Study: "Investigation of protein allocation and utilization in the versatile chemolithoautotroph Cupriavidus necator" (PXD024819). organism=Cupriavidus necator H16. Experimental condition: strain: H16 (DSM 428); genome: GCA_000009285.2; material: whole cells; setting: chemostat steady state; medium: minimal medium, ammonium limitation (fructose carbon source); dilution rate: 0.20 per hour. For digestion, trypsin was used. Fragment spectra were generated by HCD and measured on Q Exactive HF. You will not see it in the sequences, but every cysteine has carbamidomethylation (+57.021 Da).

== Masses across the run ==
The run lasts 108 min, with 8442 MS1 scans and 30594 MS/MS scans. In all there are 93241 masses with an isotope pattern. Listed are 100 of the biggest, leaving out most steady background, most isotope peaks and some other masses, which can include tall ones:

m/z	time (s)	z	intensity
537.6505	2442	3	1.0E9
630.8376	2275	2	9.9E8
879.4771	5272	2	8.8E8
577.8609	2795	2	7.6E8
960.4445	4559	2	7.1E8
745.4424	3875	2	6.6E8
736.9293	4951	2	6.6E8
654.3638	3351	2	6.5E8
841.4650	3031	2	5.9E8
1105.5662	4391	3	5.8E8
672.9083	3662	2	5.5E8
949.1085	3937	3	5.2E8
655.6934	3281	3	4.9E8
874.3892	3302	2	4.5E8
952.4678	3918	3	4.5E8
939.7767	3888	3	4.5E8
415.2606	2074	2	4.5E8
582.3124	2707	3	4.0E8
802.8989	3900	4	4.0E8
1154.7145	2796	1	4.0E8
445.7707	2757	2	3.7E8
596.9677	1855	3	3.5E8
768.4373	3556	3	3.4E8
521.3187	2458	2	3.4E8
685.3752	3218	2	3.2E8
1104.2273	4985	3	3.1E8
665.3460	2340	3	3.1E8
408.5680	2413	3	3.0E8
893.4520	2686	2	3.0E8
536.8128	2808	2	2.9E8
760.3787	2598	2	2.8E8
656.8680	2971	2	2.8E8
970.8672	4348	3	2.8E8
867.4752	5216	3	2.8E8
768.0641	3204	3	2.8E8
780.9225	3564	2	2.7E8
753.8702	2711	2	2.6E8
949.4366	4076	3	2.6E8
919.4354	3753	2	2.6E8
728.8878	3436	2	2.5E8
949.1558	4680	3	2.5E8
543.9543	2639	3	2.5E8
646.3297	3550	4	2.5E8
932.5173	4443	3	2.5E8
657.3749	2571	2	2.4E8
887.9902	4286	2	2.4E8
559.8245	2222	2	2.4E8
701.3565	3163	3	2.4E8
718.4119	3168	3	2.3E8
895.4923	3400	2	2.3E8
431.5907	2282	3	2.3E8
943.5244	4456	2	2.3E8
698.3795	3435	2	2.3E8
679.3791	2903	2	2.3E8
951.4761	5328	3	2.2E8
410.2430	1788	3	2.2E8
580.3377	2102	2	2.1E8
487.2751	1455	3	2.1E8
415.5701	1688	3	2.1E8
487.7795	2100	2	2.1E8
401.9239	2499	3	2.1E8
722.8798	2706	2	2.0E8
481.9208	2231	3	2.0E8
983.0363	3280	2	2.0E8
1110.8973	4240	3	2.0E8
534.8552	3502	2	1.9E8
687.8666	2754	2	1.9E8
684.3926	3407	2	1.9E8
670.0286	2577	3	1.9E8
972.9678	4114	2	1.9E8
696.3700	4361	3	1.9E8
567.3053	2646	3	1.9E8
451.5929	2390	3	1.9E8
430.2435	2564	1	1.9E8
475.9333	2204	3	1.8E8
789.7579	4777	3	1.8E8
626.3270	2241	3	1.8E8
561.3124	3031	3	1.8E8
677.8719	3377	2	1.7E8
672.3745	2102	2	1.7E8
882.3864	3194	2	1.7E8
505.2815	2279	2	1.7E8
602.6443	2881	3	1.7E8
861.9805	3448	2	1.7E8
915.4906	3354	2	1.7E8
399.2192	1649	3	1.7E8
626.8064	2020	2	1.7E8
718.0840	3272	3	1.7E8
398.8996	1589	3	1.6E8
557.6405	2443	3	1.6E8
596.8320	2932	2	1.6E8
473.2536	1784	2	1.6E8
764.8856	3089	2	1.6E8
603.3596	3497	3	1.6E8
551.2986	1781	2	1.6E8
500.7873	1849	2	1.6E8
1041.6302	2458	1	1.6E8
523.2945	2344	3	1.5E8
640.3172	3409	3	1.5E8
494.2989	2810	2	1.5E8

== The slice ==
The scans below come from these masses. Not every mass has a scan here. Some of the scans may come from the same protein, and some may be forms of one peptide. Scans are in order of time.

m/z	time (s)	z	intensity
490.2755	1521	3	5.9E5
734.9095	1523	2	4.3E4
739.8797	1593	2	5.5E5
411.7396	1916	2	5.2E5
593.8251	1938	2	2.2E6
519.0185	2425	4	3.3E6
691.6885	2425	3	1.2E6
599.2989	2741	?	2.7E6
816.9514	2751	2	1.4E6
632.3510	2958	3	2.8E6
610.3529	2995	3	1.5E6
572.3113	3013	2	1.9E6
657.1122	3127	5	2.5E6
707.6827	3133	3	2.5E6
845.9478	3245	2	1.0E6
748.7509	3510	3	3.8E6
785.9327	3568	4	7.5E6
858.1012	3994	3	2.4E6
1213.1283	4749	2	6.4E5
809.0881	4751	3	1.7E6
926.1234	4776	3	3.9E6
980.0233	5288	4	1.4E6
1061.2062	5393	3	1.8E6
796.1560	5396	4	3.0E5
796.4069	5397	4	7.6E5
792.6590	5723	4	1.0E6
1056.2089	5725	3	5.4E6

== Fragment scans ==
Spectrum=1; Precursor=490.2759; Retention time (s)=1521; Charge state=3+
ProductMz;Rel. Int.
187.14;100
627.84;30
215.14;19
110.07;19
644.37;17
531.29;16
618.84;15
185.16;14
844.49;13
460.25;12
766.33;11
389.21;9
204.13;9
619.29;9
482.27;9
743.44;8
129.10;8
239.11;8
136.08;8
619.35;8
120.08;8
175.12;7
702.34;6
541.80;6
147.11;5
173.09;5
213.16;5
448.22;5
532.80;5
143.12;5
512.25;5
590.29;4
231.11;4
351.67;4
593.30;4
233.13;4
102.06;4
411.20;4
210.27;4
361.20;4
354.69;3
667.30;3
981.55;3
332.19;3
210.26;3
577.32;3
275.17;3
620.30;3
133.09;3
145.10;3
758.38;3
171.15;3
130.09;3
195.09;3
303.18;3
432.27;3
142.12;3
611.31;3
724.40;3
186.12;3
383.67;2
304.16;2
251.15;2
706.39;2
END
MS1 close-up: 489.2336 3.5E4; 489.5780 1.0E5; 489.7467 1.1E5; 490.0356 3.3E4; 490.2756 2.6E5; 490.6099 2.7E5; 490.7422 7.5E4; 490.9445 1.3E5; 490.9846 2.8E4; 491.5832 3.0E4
Top candidate: TLTATHTVLAAGGAGK, high, 99%
Annotation:
147.11,y1
204.13,y2
275.17,y3
332.19,y4
389.21,y5
460.25,y6
531.29,y7
644.37,y8
743.44,y9
844.49,y10
981.55,y11
541.80,y12++
577.32,y13++
627.84,y14++
215.14,b2
129.10,y1-H2O
130.09,y1-NH3
186.12,y2-H2O
482.27,y11-H2O++
532.80,y12-H2O++
618.84,y14-H2O++
304.16,b6-H2O++
354.69,b7-H2O++
187.14,a2
145.10,internal TA-CO
173.09,internal TA
185.16,internal VL-CO
213.16,internal VL
239.11,internal TH
411.20,internal TATH
110.07,imm. H

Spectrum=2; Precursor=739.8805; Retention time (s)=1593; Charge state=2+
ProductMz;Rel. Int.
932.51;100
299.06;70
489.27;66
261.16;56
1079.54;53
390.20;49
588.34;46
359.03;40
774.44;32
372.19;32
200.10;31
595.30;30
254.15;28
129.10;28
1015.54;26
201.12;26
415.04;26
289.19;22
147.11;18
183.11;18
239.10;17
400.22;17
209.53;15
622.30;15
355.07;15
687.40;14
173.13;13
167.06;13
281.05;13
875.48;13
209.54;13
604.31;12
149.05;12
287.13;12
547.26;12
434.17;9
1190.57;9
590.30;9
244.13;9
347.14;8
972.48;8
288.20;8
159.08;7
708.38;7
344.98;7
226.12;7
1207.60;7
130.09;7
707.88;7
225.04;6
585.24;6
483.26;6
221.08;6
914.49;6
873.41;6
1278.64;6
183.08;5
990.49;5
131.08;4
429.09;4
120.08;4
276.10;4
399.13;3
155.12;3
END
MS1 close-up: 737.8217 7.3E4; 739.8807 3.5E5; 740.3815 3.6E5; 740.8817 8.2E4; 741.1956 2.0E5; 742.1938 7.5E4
Top candidate: LSAQM[Oxidation]GTSVVVENK, high, 99%
Annotation:
147.11,y1
261.16,y2
390.20,y3
489.27,y4
588.34,y5
687.40,y6
774.44,y7
875.48,y8
932.51,y9
1079.54,y10
1207.60,y11
604.31,y11++
1278.64,y12
201.12,b2
400.22,b4
547.26,b5
990.49,b10
129.10,y1-H2O
130.09,y1-NH3
244.13,y2-NH3
372.19,y3-H2O
914.49,y9-H2O
1015.54,y10-CH4SO
1190.57,y11-NH3
595.30,y11-H2O++
183.11,b2-H2O
254.15,b3-H2O
483.26,b5-CH4SO
873.41,b9-H2O
972.48,b10-H2O
173.13,a2
707.88,prec-CH4SO++
131.08,internal SA-CO
159.08,internal SA
200.10,internal AQ
276.10,internal QM[Oxidation]
287.13,internal SAQ
347.14,internal AQM[Oxidation]
434.17,internal SAQM[Oxidation]
708.38,prec-CH4SO++ isotope

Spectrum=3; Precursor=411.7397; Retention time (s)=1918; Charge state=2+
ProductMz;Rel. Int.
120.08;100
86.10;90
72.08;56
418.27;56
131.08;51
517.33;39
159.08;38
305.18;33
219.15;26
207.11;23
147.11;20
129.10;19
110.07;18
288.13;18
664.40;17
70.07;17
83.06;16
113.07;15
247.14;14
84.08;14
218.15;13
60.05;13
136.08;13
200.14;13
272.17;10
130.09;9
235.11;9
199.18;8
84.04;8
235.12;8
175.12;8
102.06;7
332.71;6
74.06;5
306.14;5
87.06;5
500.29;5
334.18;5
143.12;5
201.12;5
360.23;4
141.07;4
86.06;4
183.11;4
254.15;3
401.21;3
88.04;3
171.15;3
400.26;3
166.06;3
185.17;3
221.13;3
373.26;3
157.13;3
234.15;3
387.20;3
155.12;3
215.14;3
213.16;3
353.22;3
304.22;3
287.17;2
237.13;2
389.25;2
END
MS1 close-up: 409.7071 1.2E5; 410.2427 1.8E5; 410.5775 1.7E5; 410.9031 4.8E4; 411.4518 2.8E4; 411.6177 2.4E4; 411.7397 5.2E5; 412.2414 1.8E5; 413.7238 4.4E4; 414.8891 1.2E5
Top candidate: ASFVLSAK, high, 99%
Annotation:
147.11,y1
218.15,y2
305.18,y3
418.27,y4
517.33,y5
664.40,y6
332.71,y6++
159.08,b2
306.14,b3
129.10,y1-H2O
130.09,y1-NH3
200.14,y2-H2O
201.12,y2-NH3
287.17,y3-H2O
400.26,y4-H2O
141.07,b2-H2O
288.13,b3-H2O
387.20,b4-H2O
500.29,b5-H2O
131.08,a2
185.17,internal VL-CO
207.11,internal SF-CO
213.16,internal VL
219.15,internal FV-CO
235.11,internal SF
247.14,internal FV
334.18,internal SFV
360.23,internal FVL
60.05,imm. S
72.08,imm. V
84.08,imm. K-NH3
86.10,imm. L/I
120.08,imm. F

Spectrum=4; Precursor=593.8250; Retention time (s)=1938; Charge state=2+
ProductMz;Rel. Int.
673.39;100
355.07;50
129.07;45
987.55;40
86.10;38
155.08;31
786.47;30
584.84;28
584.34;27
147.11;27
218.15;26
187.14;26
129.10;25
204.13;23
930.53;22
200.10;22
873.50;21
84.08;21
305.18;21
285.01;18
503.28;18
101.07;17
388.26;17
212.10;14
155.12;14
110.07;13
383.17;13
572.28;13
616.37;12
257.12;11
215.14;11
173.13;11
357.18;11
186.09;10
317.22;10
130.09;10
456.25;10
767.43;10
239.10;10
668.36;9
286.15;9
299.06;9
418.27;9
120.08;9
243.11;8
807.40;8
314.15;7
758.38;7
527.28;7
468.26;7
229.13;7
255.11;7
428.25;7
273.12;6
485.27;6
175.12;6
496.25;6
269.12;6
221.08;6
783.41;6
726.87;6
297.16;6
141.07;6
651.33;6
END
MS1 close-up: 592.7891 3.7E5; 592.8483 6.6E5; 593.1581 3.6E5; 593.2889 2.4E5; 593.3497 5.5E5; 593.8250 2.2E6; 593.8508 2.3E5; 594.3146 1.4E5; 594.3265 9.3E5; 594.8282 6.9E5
Top candidate: AGAGGSIGIDAVAK, high, 99%
Annotation:
147.11,y1
218.15,y2
317.22,y3
388.26,y4
503.28,y5
616.37,y6
673.39,y7
786.47,y8
873.50,y9
930.53,y10
987.55,y11
129.07,b2
200.10,b3
257.12,b4
314.15,b5
129.10,y1-H2O
130.09,y1-NH3
485.27,y5-H2O
428.25,y9-H2O++
383.17,b6-H2O
496.25,b7-H2O
101.07,a2
229.13,a4
286.15,a5
186.09,internal GAG
243.11,internal GAGG
273.12,internal AGGS
357.18,internal GIDA
84.08,imm. K-NH3
86.10,imm. L/I

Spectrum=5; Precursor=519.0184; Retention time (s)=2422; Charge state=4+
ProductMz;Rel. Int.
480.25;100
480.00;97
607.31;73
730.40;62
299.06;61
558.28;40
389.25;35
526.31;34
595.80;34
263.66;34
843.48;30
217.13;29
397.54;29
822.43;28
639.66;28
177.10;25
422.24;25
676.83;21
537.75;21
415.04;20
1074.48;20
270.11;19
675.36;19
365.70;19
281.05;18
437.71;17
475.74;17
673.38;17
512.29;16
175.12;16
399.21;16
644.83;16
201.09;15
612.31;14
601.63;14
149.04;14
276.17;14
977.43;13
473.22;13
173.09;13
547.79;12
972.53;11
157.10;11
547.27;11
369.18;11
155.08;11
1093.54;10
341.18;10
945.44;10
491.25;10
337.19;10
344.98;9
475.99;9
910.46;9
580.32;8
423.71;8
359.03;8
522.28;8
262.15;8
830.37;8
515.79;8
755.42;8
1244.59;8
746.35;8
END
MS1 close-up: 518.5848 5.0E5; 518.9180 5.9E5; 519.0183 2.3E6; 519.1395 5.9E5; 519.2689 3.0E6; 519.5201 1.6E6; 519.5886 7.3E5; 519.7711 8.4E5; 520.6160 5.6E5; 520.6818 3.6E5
Top candidate: GVPFTRDEQAELGFHLTR, high, 99%
Annotation:
175.12,y1
276.17,y2
389.25,y3
526.31,y4
263.66,y4++
673.38,y5
337.19,y5++
730.40,y6
365.70,y6++
843.48,y7
422.24,y7++
972.53,y8
522.28,y9++
558.28,y14+++
910.46,y15++
607.31,y15+++
639.66,y16+++
480.00,y16++++
157.10,b2
746.35,internal PFTRDE
480.25,y16++++ isotope

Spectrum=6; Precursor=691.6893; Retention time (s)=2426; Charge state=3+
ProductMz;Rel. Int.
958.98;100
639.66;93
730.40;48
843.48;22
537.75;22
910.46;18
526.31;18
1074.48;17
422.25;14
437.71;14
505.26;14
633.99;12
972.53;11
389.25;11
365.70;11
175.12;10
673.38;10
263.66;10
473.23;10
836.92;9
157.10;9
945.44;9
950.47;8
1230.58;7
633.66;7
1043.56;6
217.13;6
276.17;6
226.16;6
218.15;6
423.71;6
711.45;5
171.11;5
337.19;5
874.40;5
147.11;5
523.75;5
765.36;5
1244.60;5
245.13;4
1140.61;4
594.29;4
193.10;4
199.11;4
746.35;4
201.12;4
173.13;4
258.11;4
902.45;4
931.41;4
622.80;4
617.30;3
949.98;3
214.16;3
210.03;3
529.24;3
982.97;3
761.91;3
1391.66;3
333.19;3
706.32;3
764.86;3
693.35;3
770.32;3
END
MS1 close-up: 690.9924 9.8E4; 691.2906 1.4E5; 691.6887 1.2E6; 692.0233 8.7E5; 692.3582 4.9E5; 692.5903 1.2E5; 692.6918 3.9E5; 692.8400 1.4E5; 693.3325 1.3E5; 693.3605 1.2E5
Same neutral mass as scan 5, in a different charge state and at about the same time. Recurring here: scan 5's y5++, y6, y6++, y7, y7++, y8, y15++ and y16+++.
Top candidate: GVPFTRDEQAELGFHLTR, high, 99%
Annotation:
175.12,y1
276.17,y2
389.25,y3
526.31,y4
263.66,y4++
673.38,y5
337.19,y5++
730.40,y6
365.70,y6++
843.48,y7
422.25,y7++
972.53,y8
1043.56,y9
836.92,y14++
910.46,y15++
958.98,y16++
639.66,y16+++
157.10,b2
1230.58,b11
949.98,b17++
950.47,y16-NH3++
226.16,a3
171.11,internal LG
217.13,internal PF-CO
245.13,internal PF
258.11,internal EQ
529.24,internal RDEQ
617.30,internal PFTRD
746.35,internal PFTRDE

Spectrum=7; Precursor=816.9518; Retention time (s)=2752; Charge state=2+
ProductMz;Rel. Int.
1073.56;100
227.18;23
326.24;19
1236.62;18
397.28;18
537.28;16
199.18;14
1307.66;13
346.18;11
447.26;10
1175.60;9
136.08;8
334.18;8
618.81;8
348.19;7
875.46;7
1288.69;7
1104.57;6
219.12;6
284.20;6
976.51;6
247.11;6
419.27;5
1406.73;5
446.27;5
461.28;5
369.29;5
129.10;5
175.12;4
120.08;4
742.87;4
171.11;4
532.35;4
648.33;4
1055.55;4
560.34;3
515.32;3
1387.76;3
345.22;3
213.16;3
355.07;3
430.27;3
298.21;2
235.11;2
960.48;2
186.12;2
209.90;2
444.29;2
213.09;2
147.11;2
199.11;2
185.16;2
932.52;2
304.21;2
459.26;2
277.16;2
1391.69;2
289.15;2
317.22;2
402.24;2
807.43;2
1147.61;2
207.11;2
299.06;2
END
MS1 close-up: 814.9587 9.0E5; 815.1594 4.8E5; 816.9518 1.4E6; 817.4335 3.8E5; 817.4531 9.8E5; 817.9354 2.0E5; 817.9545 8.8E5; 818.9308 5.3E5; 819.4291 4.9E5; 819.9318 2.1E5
Top candidate: LIVAYPTGGISDTVAR, high, 99%
Annotation:
175.12,y1
446.27,y4
648.33,y6
875.46,y9
976.51,y10
1073.56,y11
537.28,y11++
1236.62,y12
618.81,y12++
1307.66,y13
1406.73,y14
227.18,b2
326.24,b3
397.28,b4
560.34,b5
1288.69,b13
1055.55,y11-H2O
199.18,a2
369.29,a4
532.35,a5
171.11,internal VA
185.16,internal IV-CO
199.11,internal PT
207.11,internal AY-CO
213.16,internal IV
235.11,internal AY
284.20,internal IVA
334.18,internal VAY
447.26,internal IVAY
136.08,imm. Y
Probable co-eluting peptide: M[Oxidation]VVIAGDAFGQVSPVK (2+, m/z 817.43): y1 147.11, b2 247.11, b3 346.18, y4 430.27, b4 459.26, y9 932.52, y11 1104.57, y12 1175.60, y14 1387.76

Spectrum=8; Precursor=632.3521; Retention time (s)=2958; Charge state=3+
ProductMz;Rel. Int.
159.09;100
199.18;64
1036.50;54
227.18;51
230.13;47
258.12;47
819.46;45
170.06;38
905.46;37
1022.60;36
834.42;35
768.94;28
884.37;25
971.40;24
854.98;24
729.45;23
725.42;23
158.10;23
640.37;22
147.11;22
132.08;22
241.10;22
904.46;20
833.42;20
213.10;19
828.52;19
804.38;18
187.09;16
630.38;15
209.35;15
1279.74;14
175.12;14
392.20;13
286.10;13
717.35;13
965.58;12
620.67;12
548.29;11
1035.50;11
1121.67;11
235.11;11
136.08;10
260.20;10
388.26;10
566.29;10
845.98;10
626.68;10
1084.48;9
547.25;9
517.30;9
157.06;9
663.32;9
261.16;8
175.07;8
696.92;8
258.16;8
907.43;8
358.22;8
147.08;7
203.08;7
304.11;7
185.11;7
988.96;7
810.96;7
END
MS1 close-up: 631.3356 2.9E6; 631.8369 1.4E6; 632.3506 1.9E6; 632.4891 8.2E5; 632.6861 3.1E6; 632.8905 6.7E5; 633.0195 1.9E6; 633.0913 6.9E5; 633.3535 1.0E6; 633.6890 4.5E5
Top candidate: WATSGLGTVGHVVLEQIK, high, 99%
Annotation:
147.11,y1
260.20,y2
388.26,y3
517.30,y4
630.38,y5
729.45,y6
828.52,y7
965.58,y8
1022.60,y9
1121.67,y10
1279.74,y12
640.37,y12++
696.92,y13++
725.42,y14++
768.94,y15++
819.46,y16++
854.98,y17++
258.12,b2
845.98,y17-H2O++
230.13,a2
626.68,prec-NH3+++
159.09,imm. W

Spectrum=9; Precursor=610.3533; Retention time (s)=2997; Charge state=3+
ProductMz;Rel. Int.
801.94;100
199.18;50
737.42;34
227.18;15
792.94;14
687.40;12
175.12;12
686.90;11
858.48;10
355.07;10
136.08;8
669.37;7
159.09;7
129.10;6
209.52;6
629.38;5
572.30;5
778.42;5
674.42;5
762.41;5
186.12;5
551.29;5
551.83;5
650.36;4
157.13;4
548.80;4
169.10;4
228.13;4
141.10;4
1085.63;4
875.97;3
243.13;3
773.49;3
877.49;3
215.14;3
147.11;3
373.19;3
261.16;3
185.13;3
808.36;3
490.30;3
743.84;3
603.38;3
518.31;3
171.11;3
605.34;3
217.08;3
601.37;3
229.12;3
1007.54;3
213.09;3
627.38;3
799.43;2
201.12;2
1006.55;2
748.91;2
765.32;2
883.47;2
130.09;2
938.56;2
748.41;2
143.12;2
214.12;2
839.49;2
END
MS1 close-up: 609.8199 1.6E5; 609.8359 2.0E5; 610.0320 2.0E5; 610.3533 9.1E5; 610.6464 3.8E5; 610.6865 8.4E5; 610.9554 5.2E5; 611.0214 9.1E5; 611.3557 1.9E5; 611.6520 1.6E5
Top candidate: LIETGNVFVARPPLFR, high, 99%
Annotation:
175.12,y1
629.38,y5
551.83,y9++
601.37,y10++
686.90,y12++
737.42,y13++
801.94,y14++
858.48,y15++
227.18,b2
839.49,y7-NH3
938.56,y8-NH3
1085.63,y9-NH3
792.94,y14-H2O++
199.18,a2
143.12,internal VA-CO
171.11,internal VA
186.12,internal NV-CO
214.12,internal NV
215.14,internal IE-CO
243.13,internal IE
687.40,y12++ isotope

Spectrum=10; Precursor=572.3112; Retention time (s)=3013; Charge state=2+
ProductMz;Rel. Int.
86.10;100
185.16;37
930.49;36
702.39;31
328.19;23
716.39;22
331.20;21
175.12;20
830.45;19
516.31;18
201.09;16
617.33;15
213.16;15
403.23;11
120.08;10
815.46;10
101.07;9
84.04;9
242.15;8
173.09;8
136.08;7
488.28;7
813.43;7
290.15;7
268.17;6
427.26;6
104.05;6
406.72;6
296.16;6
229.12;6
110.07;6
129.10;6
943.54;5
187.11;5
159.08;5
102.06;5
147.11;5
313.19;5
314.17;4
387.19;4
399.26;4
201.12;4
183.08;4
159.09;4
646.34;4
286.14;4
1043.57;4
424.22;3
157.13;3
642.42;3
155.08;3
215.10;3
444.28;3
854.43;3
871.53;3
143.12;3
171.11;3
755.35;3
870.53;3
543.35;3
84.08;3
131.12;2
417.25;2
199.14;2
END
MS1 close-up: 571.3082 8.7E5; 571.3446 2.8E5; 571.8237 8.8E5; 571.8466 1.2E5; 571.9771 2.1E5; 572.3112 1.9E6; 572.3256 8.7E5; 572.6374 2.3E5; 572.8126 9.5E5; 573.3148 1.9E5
Top candidate: EAIQWLIDR, high, 99%
Annotation:
175.12,y1
290.15,y2
403.23,y3
516.31,y4
702.39,y5
830.45,y6
943.54,y7
201.09,b2
314.17,b3
813.43,y6-NH3
406.72,y6-H2O++
183.08,b2-H2O
296.16,b3-H2O
424.22,b4-H2O
102.06,a1
173.09,a2
201.12,internal ID-CO
229.12,internal ID
242.15,internal IQ
313.19,internal AIQ
84.04,imm. E-H2O
86.10,imm. L/I
101.07,imm. Q
159.09,imm. W

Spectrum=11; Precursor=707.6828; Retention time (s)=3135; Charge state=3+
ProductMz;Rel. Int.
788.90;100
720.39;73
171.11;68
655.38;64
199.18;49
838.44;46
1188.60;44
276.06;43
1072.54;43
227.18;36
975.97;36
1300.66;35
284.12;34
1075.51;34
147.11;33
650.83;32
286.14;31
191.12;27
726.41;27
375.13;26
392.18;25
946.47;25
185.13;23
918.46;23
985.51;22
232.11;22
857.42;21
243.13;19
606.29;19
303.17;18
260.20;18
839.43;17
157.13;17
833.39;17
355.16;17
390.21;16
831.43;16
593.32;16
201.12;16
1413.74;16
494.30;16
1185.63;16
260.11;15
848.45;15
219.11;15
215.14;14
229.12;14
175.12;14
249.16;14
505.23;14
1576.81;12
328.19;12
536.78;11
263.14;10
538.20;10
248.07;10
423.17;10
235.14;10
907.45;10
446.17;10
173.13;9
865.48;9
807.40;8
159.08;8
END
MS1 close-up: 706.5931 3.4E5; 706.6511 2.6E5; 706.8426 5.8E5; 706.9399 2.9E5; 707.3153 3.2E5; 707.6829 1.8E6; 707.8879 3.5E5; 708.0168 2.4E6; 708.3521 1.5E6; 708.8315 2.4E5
Top candidate: GLDCVYLDISHQPESFLK, high, 99%
Annotation:
147.11,y1
260.20,y2
494.30,y4
720.39,y6
848.45,y7
985.51,y8
1072.54,y9
536.78,y9++
1185.63,y10
593.32,y10++
1300.66,y11
650.83,y11++
1413.74,y12
1576.81,y13
788.90,y13++
838.44,y14++
918.46,y15++
975.97,y16++
171.11,b2
286.14,b3
446.17,b4
303.17,y5-H2O++
831.43,y7-NH3
173.13,internal IS-CO
201.12,internal IS
229.12,internal LD
232.11,internal CV-CO
235.14,internal VY-CO
248.07,internal DC-CO
260.11,internal CV
263.14,internal VY
276.06,internal DC
355.16,internal QPE
375.13,internal DCV
392.18,internal YLD
423.17,internal CVY
538.20,internal DCVY

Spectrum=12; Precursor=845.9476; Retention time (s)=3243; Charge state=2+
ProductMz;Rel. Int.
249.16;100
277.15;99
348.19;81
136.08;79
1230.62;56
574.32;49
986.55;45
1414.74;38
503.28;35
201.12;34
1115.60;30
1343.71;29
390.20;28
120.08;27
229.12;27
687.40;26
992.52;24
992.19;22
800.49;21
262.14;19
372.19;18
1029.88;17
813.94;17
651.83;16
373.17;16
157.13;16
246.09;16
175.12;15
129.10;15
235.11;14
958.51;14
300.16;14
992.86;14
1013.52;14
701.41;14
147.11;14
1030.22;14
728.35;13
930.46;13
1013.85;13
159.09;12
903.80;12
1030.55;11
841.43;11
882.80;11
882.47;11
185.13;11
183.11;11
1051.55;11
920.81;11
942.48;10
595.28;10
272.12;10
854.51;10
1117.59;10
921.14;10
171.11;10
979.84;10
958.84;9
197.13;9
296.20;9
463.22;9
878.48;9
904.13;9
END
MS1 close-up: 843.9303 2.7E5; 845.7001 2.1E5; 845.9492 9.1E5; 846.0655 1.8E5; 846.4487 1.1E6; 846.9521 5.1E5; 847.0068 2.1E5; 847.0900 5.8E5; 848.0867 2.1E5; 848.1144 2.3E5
Top candidate: LYALDEGELLAIQDK, high, 99%
Annotation:
147.11,y1
262.14,y2
390.20,y3
503.28,y4
574.32,y5
687.40,y6
800.49,y7
986.55,y9
1115.60,y10
1230.62,y11
1343.71,y12
1414.74,y13
277.15,b2
348.19,b3
1117.59,b10
129.10,y1-H2O
372.19,y3-H2O
373.17,y3-NH3
249.16,a2
157.13,internal AL-CO
185.13,internal AL
201.12,internal LD-CO
229.12,internal LD
235.11,internal YA
300.16,internal ALD
463.22,internal YALD
136.08,imm. Y

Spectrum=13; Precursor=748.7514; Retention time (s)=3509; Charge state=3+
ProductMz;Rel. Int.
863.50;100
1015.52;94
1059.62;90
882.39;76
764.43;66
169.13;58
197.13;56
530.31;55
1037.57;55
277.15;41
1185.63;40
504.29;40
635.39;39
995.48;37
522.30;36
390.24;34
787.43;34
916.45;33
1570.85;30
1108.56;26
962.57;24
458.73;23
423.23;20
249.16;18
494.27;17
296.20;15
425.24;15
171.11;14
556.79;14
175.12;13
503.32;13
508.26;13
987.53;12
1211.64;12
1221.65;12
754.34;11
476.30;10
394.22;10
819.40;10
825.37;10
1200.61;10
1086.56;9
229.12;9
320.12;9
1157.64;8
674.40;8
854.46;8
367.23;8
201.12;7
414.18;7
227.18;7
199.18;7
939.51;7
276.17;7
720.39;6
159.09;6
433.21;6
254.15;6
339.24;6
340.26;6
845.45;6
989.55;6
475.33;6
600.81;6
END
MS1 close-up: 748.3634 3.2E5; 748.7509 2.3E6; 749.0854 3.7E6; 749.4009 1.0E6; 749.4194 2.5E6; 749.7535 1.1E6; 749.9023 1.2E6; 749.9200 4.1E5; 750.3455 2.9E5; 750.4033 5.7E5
Top candidate: GIPVGIHPEEGVPVVEIVFTR, high, 99%
Annotation:
175.12,y1
276.17,y2
423.23,y3
522.30,y4
635.39,y5
764.43,y6
863.50,y7
962.57,y8
1059.62,y9
530.31,y9++
1570.85,y14
854.46,y15++
939.51,y17++
1037.57,y19++
171.11,b2
367.23,b4
674.40,b7
1086.56,b11
1185.63,b12
504.29,y4-H2O
845.45,y15-H2O++
339.24,a4
1157.64,a12
169.13,internal PV-CO
197.13,internal PV
201.12,internal VE-CO
229.12,internal VE
254.15,internal PVG
296.20,internal VPV
425.24,internal PVVE

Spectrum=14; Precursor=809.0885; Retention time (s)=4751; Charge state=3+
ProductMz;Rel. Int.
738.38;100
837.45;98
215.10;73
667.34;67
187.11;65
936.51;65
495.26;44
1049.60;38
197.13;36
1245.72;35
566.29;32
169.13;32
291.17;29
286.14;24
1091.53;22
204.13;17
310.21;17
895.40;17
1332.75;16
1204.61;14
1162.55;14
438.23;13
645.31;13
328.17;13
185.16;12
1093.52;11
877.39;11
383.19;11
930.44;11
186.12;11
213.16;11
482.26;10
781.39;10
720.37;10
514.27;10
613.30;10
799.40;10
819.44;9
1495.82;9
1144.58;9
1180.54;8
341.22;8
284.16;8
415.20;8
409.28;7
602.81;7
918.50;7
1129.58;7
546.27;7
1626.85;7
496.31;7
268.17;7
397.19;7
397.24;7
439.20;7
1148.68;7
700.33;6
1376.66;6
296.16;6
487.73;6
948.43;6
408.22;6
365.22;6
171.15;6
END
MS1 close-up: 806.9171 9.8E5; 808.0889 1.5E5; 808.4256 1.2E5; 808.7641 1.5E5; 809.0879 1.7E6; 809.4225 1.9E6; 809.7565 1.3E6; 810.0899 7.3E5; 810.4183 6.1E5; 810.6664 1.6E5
Top candidate: DVAPVMSVMYSPVLVVATAGFSGK, high, 99%
Annotation:
204.13,y2
291.17,y3
438.23,y4
495.26,y5
566.29,y6
667.34,y7
738.38,y8
837.45,y9
936.51,y10
1049.60,y11
1148.68,y12
1245.72,y13
1332.75,y14
1495.82,y15
1626.85,y16
215.10,b2
286.14,b3
383.19,b4
482.26,b5
613.30,b6
700.33,b7
799.40,b8
930.44,b9
1093.52,b10
1180.54,b11
1376.66,b13
186.12,y2-H2O
720.37,y8-H2O
819.44,y9-H2O
918.50,y10-H2O
781.39,b8-H2O
187.11,a2
169.13,internal PV-CO
185.16,internal VL-CO
197.13,internal PV
213.16,internal VL
268.17,internal VAP
284.16,internal SPV
310.21,internal PVL
328.17,internal PVM
397.24,internal SPVL
409.28,internal PVLV
415.20,internal PVMS
514.27,internal PVMSV
645.31,internal PVMSVM

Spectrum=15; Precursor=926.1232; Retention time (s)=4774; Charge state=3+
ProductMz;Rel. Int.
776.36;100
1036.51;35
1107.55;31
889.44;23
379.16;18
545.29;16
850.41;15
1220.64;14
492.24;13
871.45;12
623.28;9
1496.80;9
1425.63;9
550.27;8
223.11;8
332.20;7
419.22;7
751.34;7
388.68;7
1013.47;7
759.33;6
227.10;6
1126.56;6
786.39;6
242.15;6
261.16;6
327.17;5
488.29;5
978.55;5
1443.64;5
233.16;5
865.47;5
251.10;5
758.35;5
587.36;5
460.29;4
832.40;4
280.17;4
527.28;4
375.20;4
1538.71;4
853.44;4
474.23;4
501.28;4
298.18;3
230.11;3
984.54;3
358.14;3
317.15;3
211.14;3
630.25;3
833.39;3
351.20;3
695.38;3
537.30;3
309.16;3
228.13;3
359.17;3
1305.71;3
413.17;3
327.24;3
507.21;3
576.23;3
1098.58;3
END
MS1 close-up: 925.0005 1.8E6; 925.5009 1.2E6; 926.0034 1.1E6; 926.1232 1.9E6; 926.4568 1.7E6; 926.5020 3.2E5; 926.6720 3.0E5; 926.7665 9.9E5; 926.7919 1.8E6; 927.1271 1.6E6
Top candidate: SYQLMQVYLDDSLLAFIPEMSANK, high, 99%
Annotation:
261.16,y2
332.20,y3
419.22,y4
550.27,y5
776.36,y7
388.68,y7++
889.44,y8
1036.51,y9
1107.55,y10
1220.64,y11
251.10,b2
379.16,b3
492.24,b4
623.28,b5
751.34,b6
850.41,b7
1013.47,b8
1126.56,b9
1443.64,b12
758.35,y7-H2O
759.33,y7-NH3
474.23,b4-H2O
832.40,b7-H2O
833.39,b7-NH3
1425.63,b12-H2O
1538.71,b13-H2O
223.11,a2
211.14,internal IP
227.10,internal PE
228.13,internal QV
242.15,internal QL
358.14,internal PEM
359.17,internal MQV
507.21,internal YLDD
630.25,internal PEMSAN

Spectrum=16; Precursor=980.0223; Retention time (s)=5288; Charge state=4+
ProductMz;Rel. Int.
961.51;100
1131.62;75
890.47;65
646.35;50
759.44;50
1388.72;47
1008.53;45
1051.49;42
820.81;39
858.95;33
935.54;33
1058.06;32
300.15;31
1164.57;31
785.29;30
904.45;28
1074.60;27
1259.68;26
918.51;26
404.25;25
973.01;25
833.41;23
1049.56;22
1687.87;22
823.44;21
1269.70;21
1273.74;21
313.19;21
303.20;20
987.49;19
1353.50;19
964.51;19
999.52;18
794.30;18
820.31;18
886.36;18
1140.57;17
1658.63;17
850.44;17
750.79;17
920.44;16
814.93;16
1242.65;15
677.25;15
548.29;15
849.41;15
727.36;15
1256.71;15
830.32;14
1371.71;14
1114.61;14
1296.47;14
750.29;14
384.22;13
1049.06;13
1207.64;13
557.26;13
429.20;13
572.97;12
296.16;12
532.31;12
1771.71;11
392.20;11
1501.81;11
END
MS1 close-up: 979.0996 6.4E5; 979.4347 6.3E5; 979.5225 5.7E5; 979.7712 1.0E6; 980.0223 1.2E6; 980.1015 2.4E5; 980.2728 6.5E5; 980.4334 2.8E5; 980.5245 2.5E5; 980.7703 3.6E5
Top candidate: QALAPLRANPQIDQEALDAVIGEIEQGIAMLNQTVGK via the M+2 peak, high, 99%
Annotation:
303.20,y3
404.25,y4
532.31,y5
646.35,y6
759.44,y7
890.47,y8
961.51,y9
1074.60,y10
1131.62,y11
1259.68,y12
1388.72,y13
1501.81,y14
1687.87,y16
313.19,b3
384.22,b4
935.54,b9
1273.74,b12
823.44,b15++
858.95,b16++
973.01,b18++
1008.53,b19++
1058.06,b20++
1114.61,b21++
1207.64,b23++
1242.65,y12-NH3
296.16,b3-NH3
918.51,b9-NH3
1256.71,b12-NH3
814.93,b15-NH3++
850.44,b16-NH3++
999.52,b19-H2O++
1049.06,b20-H2O++
300.15,internal ALD
429.20,internal EALD
1049.56,b20-H2O++ isotope

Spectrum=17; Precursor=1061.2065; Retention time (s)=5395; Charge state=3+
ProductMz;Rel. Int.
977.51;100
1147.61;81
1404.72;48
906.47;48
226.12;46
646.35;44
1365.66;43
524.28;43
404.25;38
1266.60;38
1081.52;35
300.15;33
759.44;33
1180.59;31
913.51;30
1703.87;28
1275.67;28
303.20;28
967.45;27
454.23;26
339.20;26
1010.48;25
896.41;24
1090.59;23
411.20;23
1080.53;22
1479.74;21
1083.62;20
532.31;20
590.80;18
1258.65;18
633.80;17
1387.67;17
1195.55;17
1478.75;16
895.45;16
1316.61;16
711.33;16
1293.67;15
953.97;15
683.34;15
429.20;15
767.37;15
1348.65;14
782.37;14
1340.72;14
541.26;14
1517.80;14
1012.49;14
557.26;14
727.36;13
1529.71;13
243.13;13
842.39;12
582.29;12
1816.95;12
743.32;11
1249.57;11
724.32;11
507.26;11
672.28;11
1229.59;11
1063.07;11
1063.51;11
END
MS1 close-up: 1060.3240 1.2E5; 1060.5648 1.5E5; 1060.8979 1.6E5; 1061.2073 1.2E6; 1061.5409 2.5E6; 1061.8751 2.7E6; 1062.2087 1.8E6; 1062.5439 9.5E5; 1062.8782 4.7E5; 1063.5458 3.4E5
Top candidate: ANPQIDQEALDAVIGEIEQGIAM[Oxidation]LNQTVGK, high, 99%
Annotation:
303.20,y3
404.25,y4
532.31,y5
646.35,y6
759.44,y7
906.47,y8
977.51,y9
1090.59,y10
1147.61,y11
1275.67,y12
1404.72,y13
1517.80,y14
1703.87,y16
1816.95,y17
411.20,b4
524.28,b5
767.37,b7
896.41,b8
967.45,b9
1080.53,b10
1195.55,b11
1266.60,b12
1365.66,b13
1478.75,b14
913.51,y9-CH4SO
1258.65,y12-NH3
1340.72,y13-CH4SO
507.26,b5-NH3
1063.51,b10-NH3
1249.57,b12-NH3
1348.65,b13-NH3
226.12,internal PQ
243.13,internal EI
300.15,internal ALD
339.20,internal PQI
429.20,internal EALD
454.23,internal PQID
582.29,internal PQIDQ
711.33,internal PQIDQE
1479.74,b14 isotope

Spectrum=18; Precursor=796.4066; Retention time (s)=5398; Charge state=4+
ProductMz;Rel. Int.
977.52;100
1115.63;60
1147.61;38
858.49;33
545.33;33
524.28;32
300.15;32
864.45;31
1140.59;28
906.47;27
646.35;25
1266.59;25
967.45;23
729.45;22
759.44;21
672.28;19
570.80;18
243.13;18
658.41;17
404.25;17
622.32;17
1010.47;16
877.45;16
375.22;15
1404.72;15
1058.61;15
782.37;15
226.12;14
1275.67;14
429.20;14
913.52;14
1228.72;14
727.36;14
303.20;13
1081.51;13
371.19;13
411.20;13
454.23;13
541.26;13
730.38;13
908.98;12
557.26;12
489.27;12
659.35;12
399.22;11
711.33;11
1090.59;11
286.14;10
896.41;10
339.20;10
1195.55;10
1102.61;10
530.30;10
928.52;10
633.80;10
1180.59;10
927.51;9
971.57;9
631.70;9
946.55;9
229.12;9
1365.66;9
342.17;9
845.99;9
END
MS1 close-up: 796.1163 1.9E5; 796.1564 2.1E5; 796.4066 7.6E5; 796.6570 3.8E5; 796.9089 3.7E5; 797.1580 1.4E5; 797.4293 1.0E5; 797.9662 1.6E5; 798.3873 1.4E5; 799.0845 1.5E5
Top candidate: ANPQIDQEALDAVIGEIEQGIAM[Oxidation]LNQTVGK via the M+1 peak, high, 99%
Annotation:
303.20,y3
404.25,y4
646.35,y6
759.44,y7
906.47,y8
977.52,y9
1090.59,y10
1147.61,y11
1275.67,y12
1404.72,y13
908.98,y17++
411.20,b4
524.28,b5
896.41,b8
967.45,b9
1195.55,b11
1266.59,b12
1365.66,b13
286.14,internal DAV
300.15,internal ALD
339.20,internal PQI
371.19,internal IEQ
399.22,internal LDAV
429.20,internal EALD
454.23,internal PQID
711.33,internal PQIDQE

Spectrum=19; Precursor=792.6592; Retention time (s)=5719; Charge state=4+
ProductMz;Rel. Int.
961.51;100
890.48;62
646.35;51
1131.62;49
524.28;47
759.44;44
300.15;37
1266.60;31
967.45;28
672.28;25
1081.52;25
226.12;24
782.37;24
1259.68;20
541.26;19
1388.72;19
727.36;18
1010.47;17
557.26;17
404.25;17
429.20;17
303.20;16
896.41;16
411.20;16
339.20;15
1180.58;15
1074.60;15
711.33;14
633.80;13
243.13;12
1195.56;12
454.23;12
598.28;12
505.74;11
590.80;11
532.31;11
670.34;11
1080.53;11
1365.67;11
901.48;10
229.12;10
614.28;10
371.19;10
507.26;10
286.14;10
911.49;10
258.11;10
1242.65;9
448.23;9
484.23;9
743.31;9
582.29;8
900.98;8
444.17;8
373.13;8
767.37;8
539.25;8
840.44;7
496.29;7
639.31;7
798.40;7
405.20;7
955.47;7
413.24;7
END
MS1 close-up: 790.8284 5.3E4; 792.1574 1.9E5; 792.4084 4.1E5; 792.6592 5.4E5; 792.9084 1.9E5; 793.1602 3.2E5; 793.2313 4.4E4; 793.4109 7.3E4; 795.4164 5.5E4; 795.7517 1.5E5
Top candidate: ANPQIDQEALDAVIGEIEQGIAMLNQTVGK via the M+2 peak, high, 99%
Annotation:
303.20,y3
404.25,y4
532.31,y5
646.35,y6
759.44,y7
890.48,y8
961.51,y9
1074.60,y10
1131.62,y11
1259.68,y12
1388.72,y13
900.98,y17++
411.20,b4
524.28,b5
639.31,b6
767.37,b7
896.41,b8
967.45,b9
1080.53,b10
1195.56,b11
1266.60,b12
1365.67,b13
1242.65,y12-NH3
507.26,b5-NH3
496.29,a5
226.12,internal PQ
229.12,internal ID
243.13,internal EI
258.11,internal QE
286.14,internal DAV
300.15,internal ALD
339.20,internal PQI
371.19,internal IEQ
373.13,internal DQE
413.24,internal IGEI
429.20,internal EALD
444.17,internal DQEA
454.23,internal PQID
582.29,internal PQIDQ
711.33,internal PQIDQE
901.48,y17++ isotope

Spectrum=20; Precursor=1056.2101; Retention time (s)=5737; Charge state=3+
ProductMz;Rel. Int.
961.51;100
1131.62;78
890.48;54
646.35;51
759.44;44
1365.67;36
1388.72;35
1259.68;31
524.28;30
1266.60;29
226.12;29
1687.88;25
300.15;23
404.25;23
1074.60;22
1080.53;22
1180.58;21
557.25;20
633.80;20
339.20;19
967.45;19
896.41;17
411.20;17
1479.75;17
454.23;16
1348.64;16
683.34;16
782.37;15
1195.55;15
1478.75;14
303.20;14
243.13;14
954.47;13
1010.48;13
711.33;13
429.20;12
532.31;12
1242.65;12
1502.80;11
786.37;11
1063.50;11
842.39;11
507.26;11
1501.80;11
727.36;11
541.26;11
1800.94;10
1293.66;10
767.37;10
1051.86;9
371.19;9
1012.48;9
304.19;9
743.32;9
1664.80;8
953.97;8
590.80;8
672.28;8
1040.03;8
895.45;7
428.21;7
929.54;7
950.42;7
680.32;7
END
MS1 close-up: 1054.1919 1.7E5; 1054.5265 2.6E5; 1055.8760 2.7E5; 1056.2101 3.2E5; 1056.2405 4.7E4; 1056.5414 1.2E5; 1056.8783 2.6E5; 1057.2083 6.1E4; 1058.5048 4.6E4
Top candidate: ANPQIDQEALDAVIGEIEQGIAMLNQTVGK via the M+1 peak, high, 99%
Annotation:
303.20,y3
404.25,y4
532.31,y5
646.35,y6
759.44,y7
890.48,y8
961.51,y9
1074.60,y10
1131.62,y11
1259.68,y12
1388.72,y13
1501.80,y14
1687.88,y16
1800.94,y17
411.20,b4
524.28,b5
767.37,b7
896.41,b8
967.45,b9
1080.53,b10
1195.55,b11
1266.60,b12
1365.67,b13
1478.75,b14
1664.80,b16
1242.65,y12-NH3
507.26,b5-NH3
950.42,b9-NH3
1063.50,b10-NH3
1348.64,b13-NH3
226.12,internal PQ
243.13,internal EI
300.15,internal ALD
339.20,internal PQI
371.19,internal IEQ
428.21,internal IEQG
429.20,internal EALD
454.23,internal PQID
711.33,internal PQIDQE
1479.75,b14 isotope
1502.80,y14 isotope

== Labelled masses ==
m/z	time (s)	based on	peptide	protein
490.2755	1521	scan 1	TLTATHTVLAAGGAGK	nadB
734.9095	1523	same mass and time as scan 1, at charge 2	TLTATHTVLAAGGAGK	nadB
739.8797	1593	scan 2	LSAQM[Oxidation]GTSVVVENK	Tripartite tricarboxylate transporter substrate binding protein (A0AAE5ZC09)
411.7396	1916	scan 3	ASFVLSAK	parE
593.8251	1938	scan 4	AGAGGSIGIDAVAK	Tripartite tricarboxylate transporter substrate binding protein (A0AAE5ZC09)
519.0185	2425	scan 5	GVPFTRDEQAELGFHLTR	nadB
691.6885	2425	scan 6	GVPFTRDEQAELGFHLTR	nadB
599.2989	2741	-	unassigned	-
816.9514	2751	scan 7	LIVAYPTGGISDTVAR	Tripartite tricarboxylate transporter substrate binding protein (A0AAE5ZC09)
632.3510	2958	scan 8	WATSGLGTVGHVVLEQIK	Tripartite tricarboxylate transporter substrate binding protein (A0AAE5ZC09)
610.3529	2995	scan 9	LIETGNVFVARPPLFR	parE
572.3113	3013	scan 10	EAIQWLIDR	nadB
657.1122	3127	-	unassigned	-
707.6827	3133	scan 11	GLDCVYLDISHQPESFLK	nadB
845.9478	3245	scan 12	LYALDEGELLAIQDK	parE
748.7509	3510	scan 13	GIPVGIHPEEGVPVVEIVFTR	parE
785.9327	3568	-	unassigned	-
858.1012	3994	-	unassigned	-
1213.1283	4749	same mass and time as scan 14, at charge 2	DVAPVMSVMYSPVLVVATAGFSGK	Tripartite tricarboxylate transporter substrate binding protein (A0AAE5ZC09)
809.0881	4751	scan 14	DVAPVMSVMYSPVLVVATAGFSGK	Tripartite tricarboxylate transporter substrate binding protein (A0AAE5ZC09)
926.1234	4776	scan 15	SYQLMQVYLDDSLLAFIPEMSANK	zapD
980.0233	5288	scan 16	QALAPLRANPQIDQEALDAVIGEIEQGIAMLNQTVGK via the M+2 peak	zapD
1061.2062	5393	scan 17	ANPQIDQEALDAVIGEIEQGIAM[Oxidation]LNQTVGK	zapD
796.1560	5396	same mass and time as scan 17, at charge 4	ANPQIDQEALDAVIGEIEQGIAM[Oxidation]LNQTVGK	zapD
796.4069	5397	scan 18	ANPQIDQEALDAVIGEIEQGIAM[Oxidation]LNQTVGK via the M+1 peak	zapD
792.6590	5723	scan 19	ANPQIDQEALDAVIGEIEQGIAMLNQTVGK via the M+2 peak	zapD
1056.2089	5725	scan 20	ANPQIDQEALDAVIGEIEQGIAMLNQTVGK via the M+1 peak	zapD

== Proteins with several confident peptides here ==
- Scans 1, 5, 6, 10 and 11: 4 peptides of L-aspartate oxidase (nadB, Q0K7B0). These scans cover residues 86-112, 185-200 and 296-313 of its 530 residues.
- Scans 2, 4, 7, 8 and 14: 5 peptides of Tripartite tricarboxylate transporter substrate binding protein (E6A55_00410, A0AAE5ZC09). These scans cover residues 37-52, 58-85, 117-140 and 158-175 of its 327 residues.
- Scans 3, 9, 12 and 13: 4 peptides of DNA topoisomerase 4 subunit B (parE, Q0K8C2). These scans cover residues 76-96, 336-343, 537-552 and 566-580 of its 663 residues.
- Scans 15, 16, 17, 18, 19 and 20: 3 peptides of Cell division protein ZapD (zapD, Q0K6N8). These scans cover residues 69-105 and 197-220 of its 252 residues.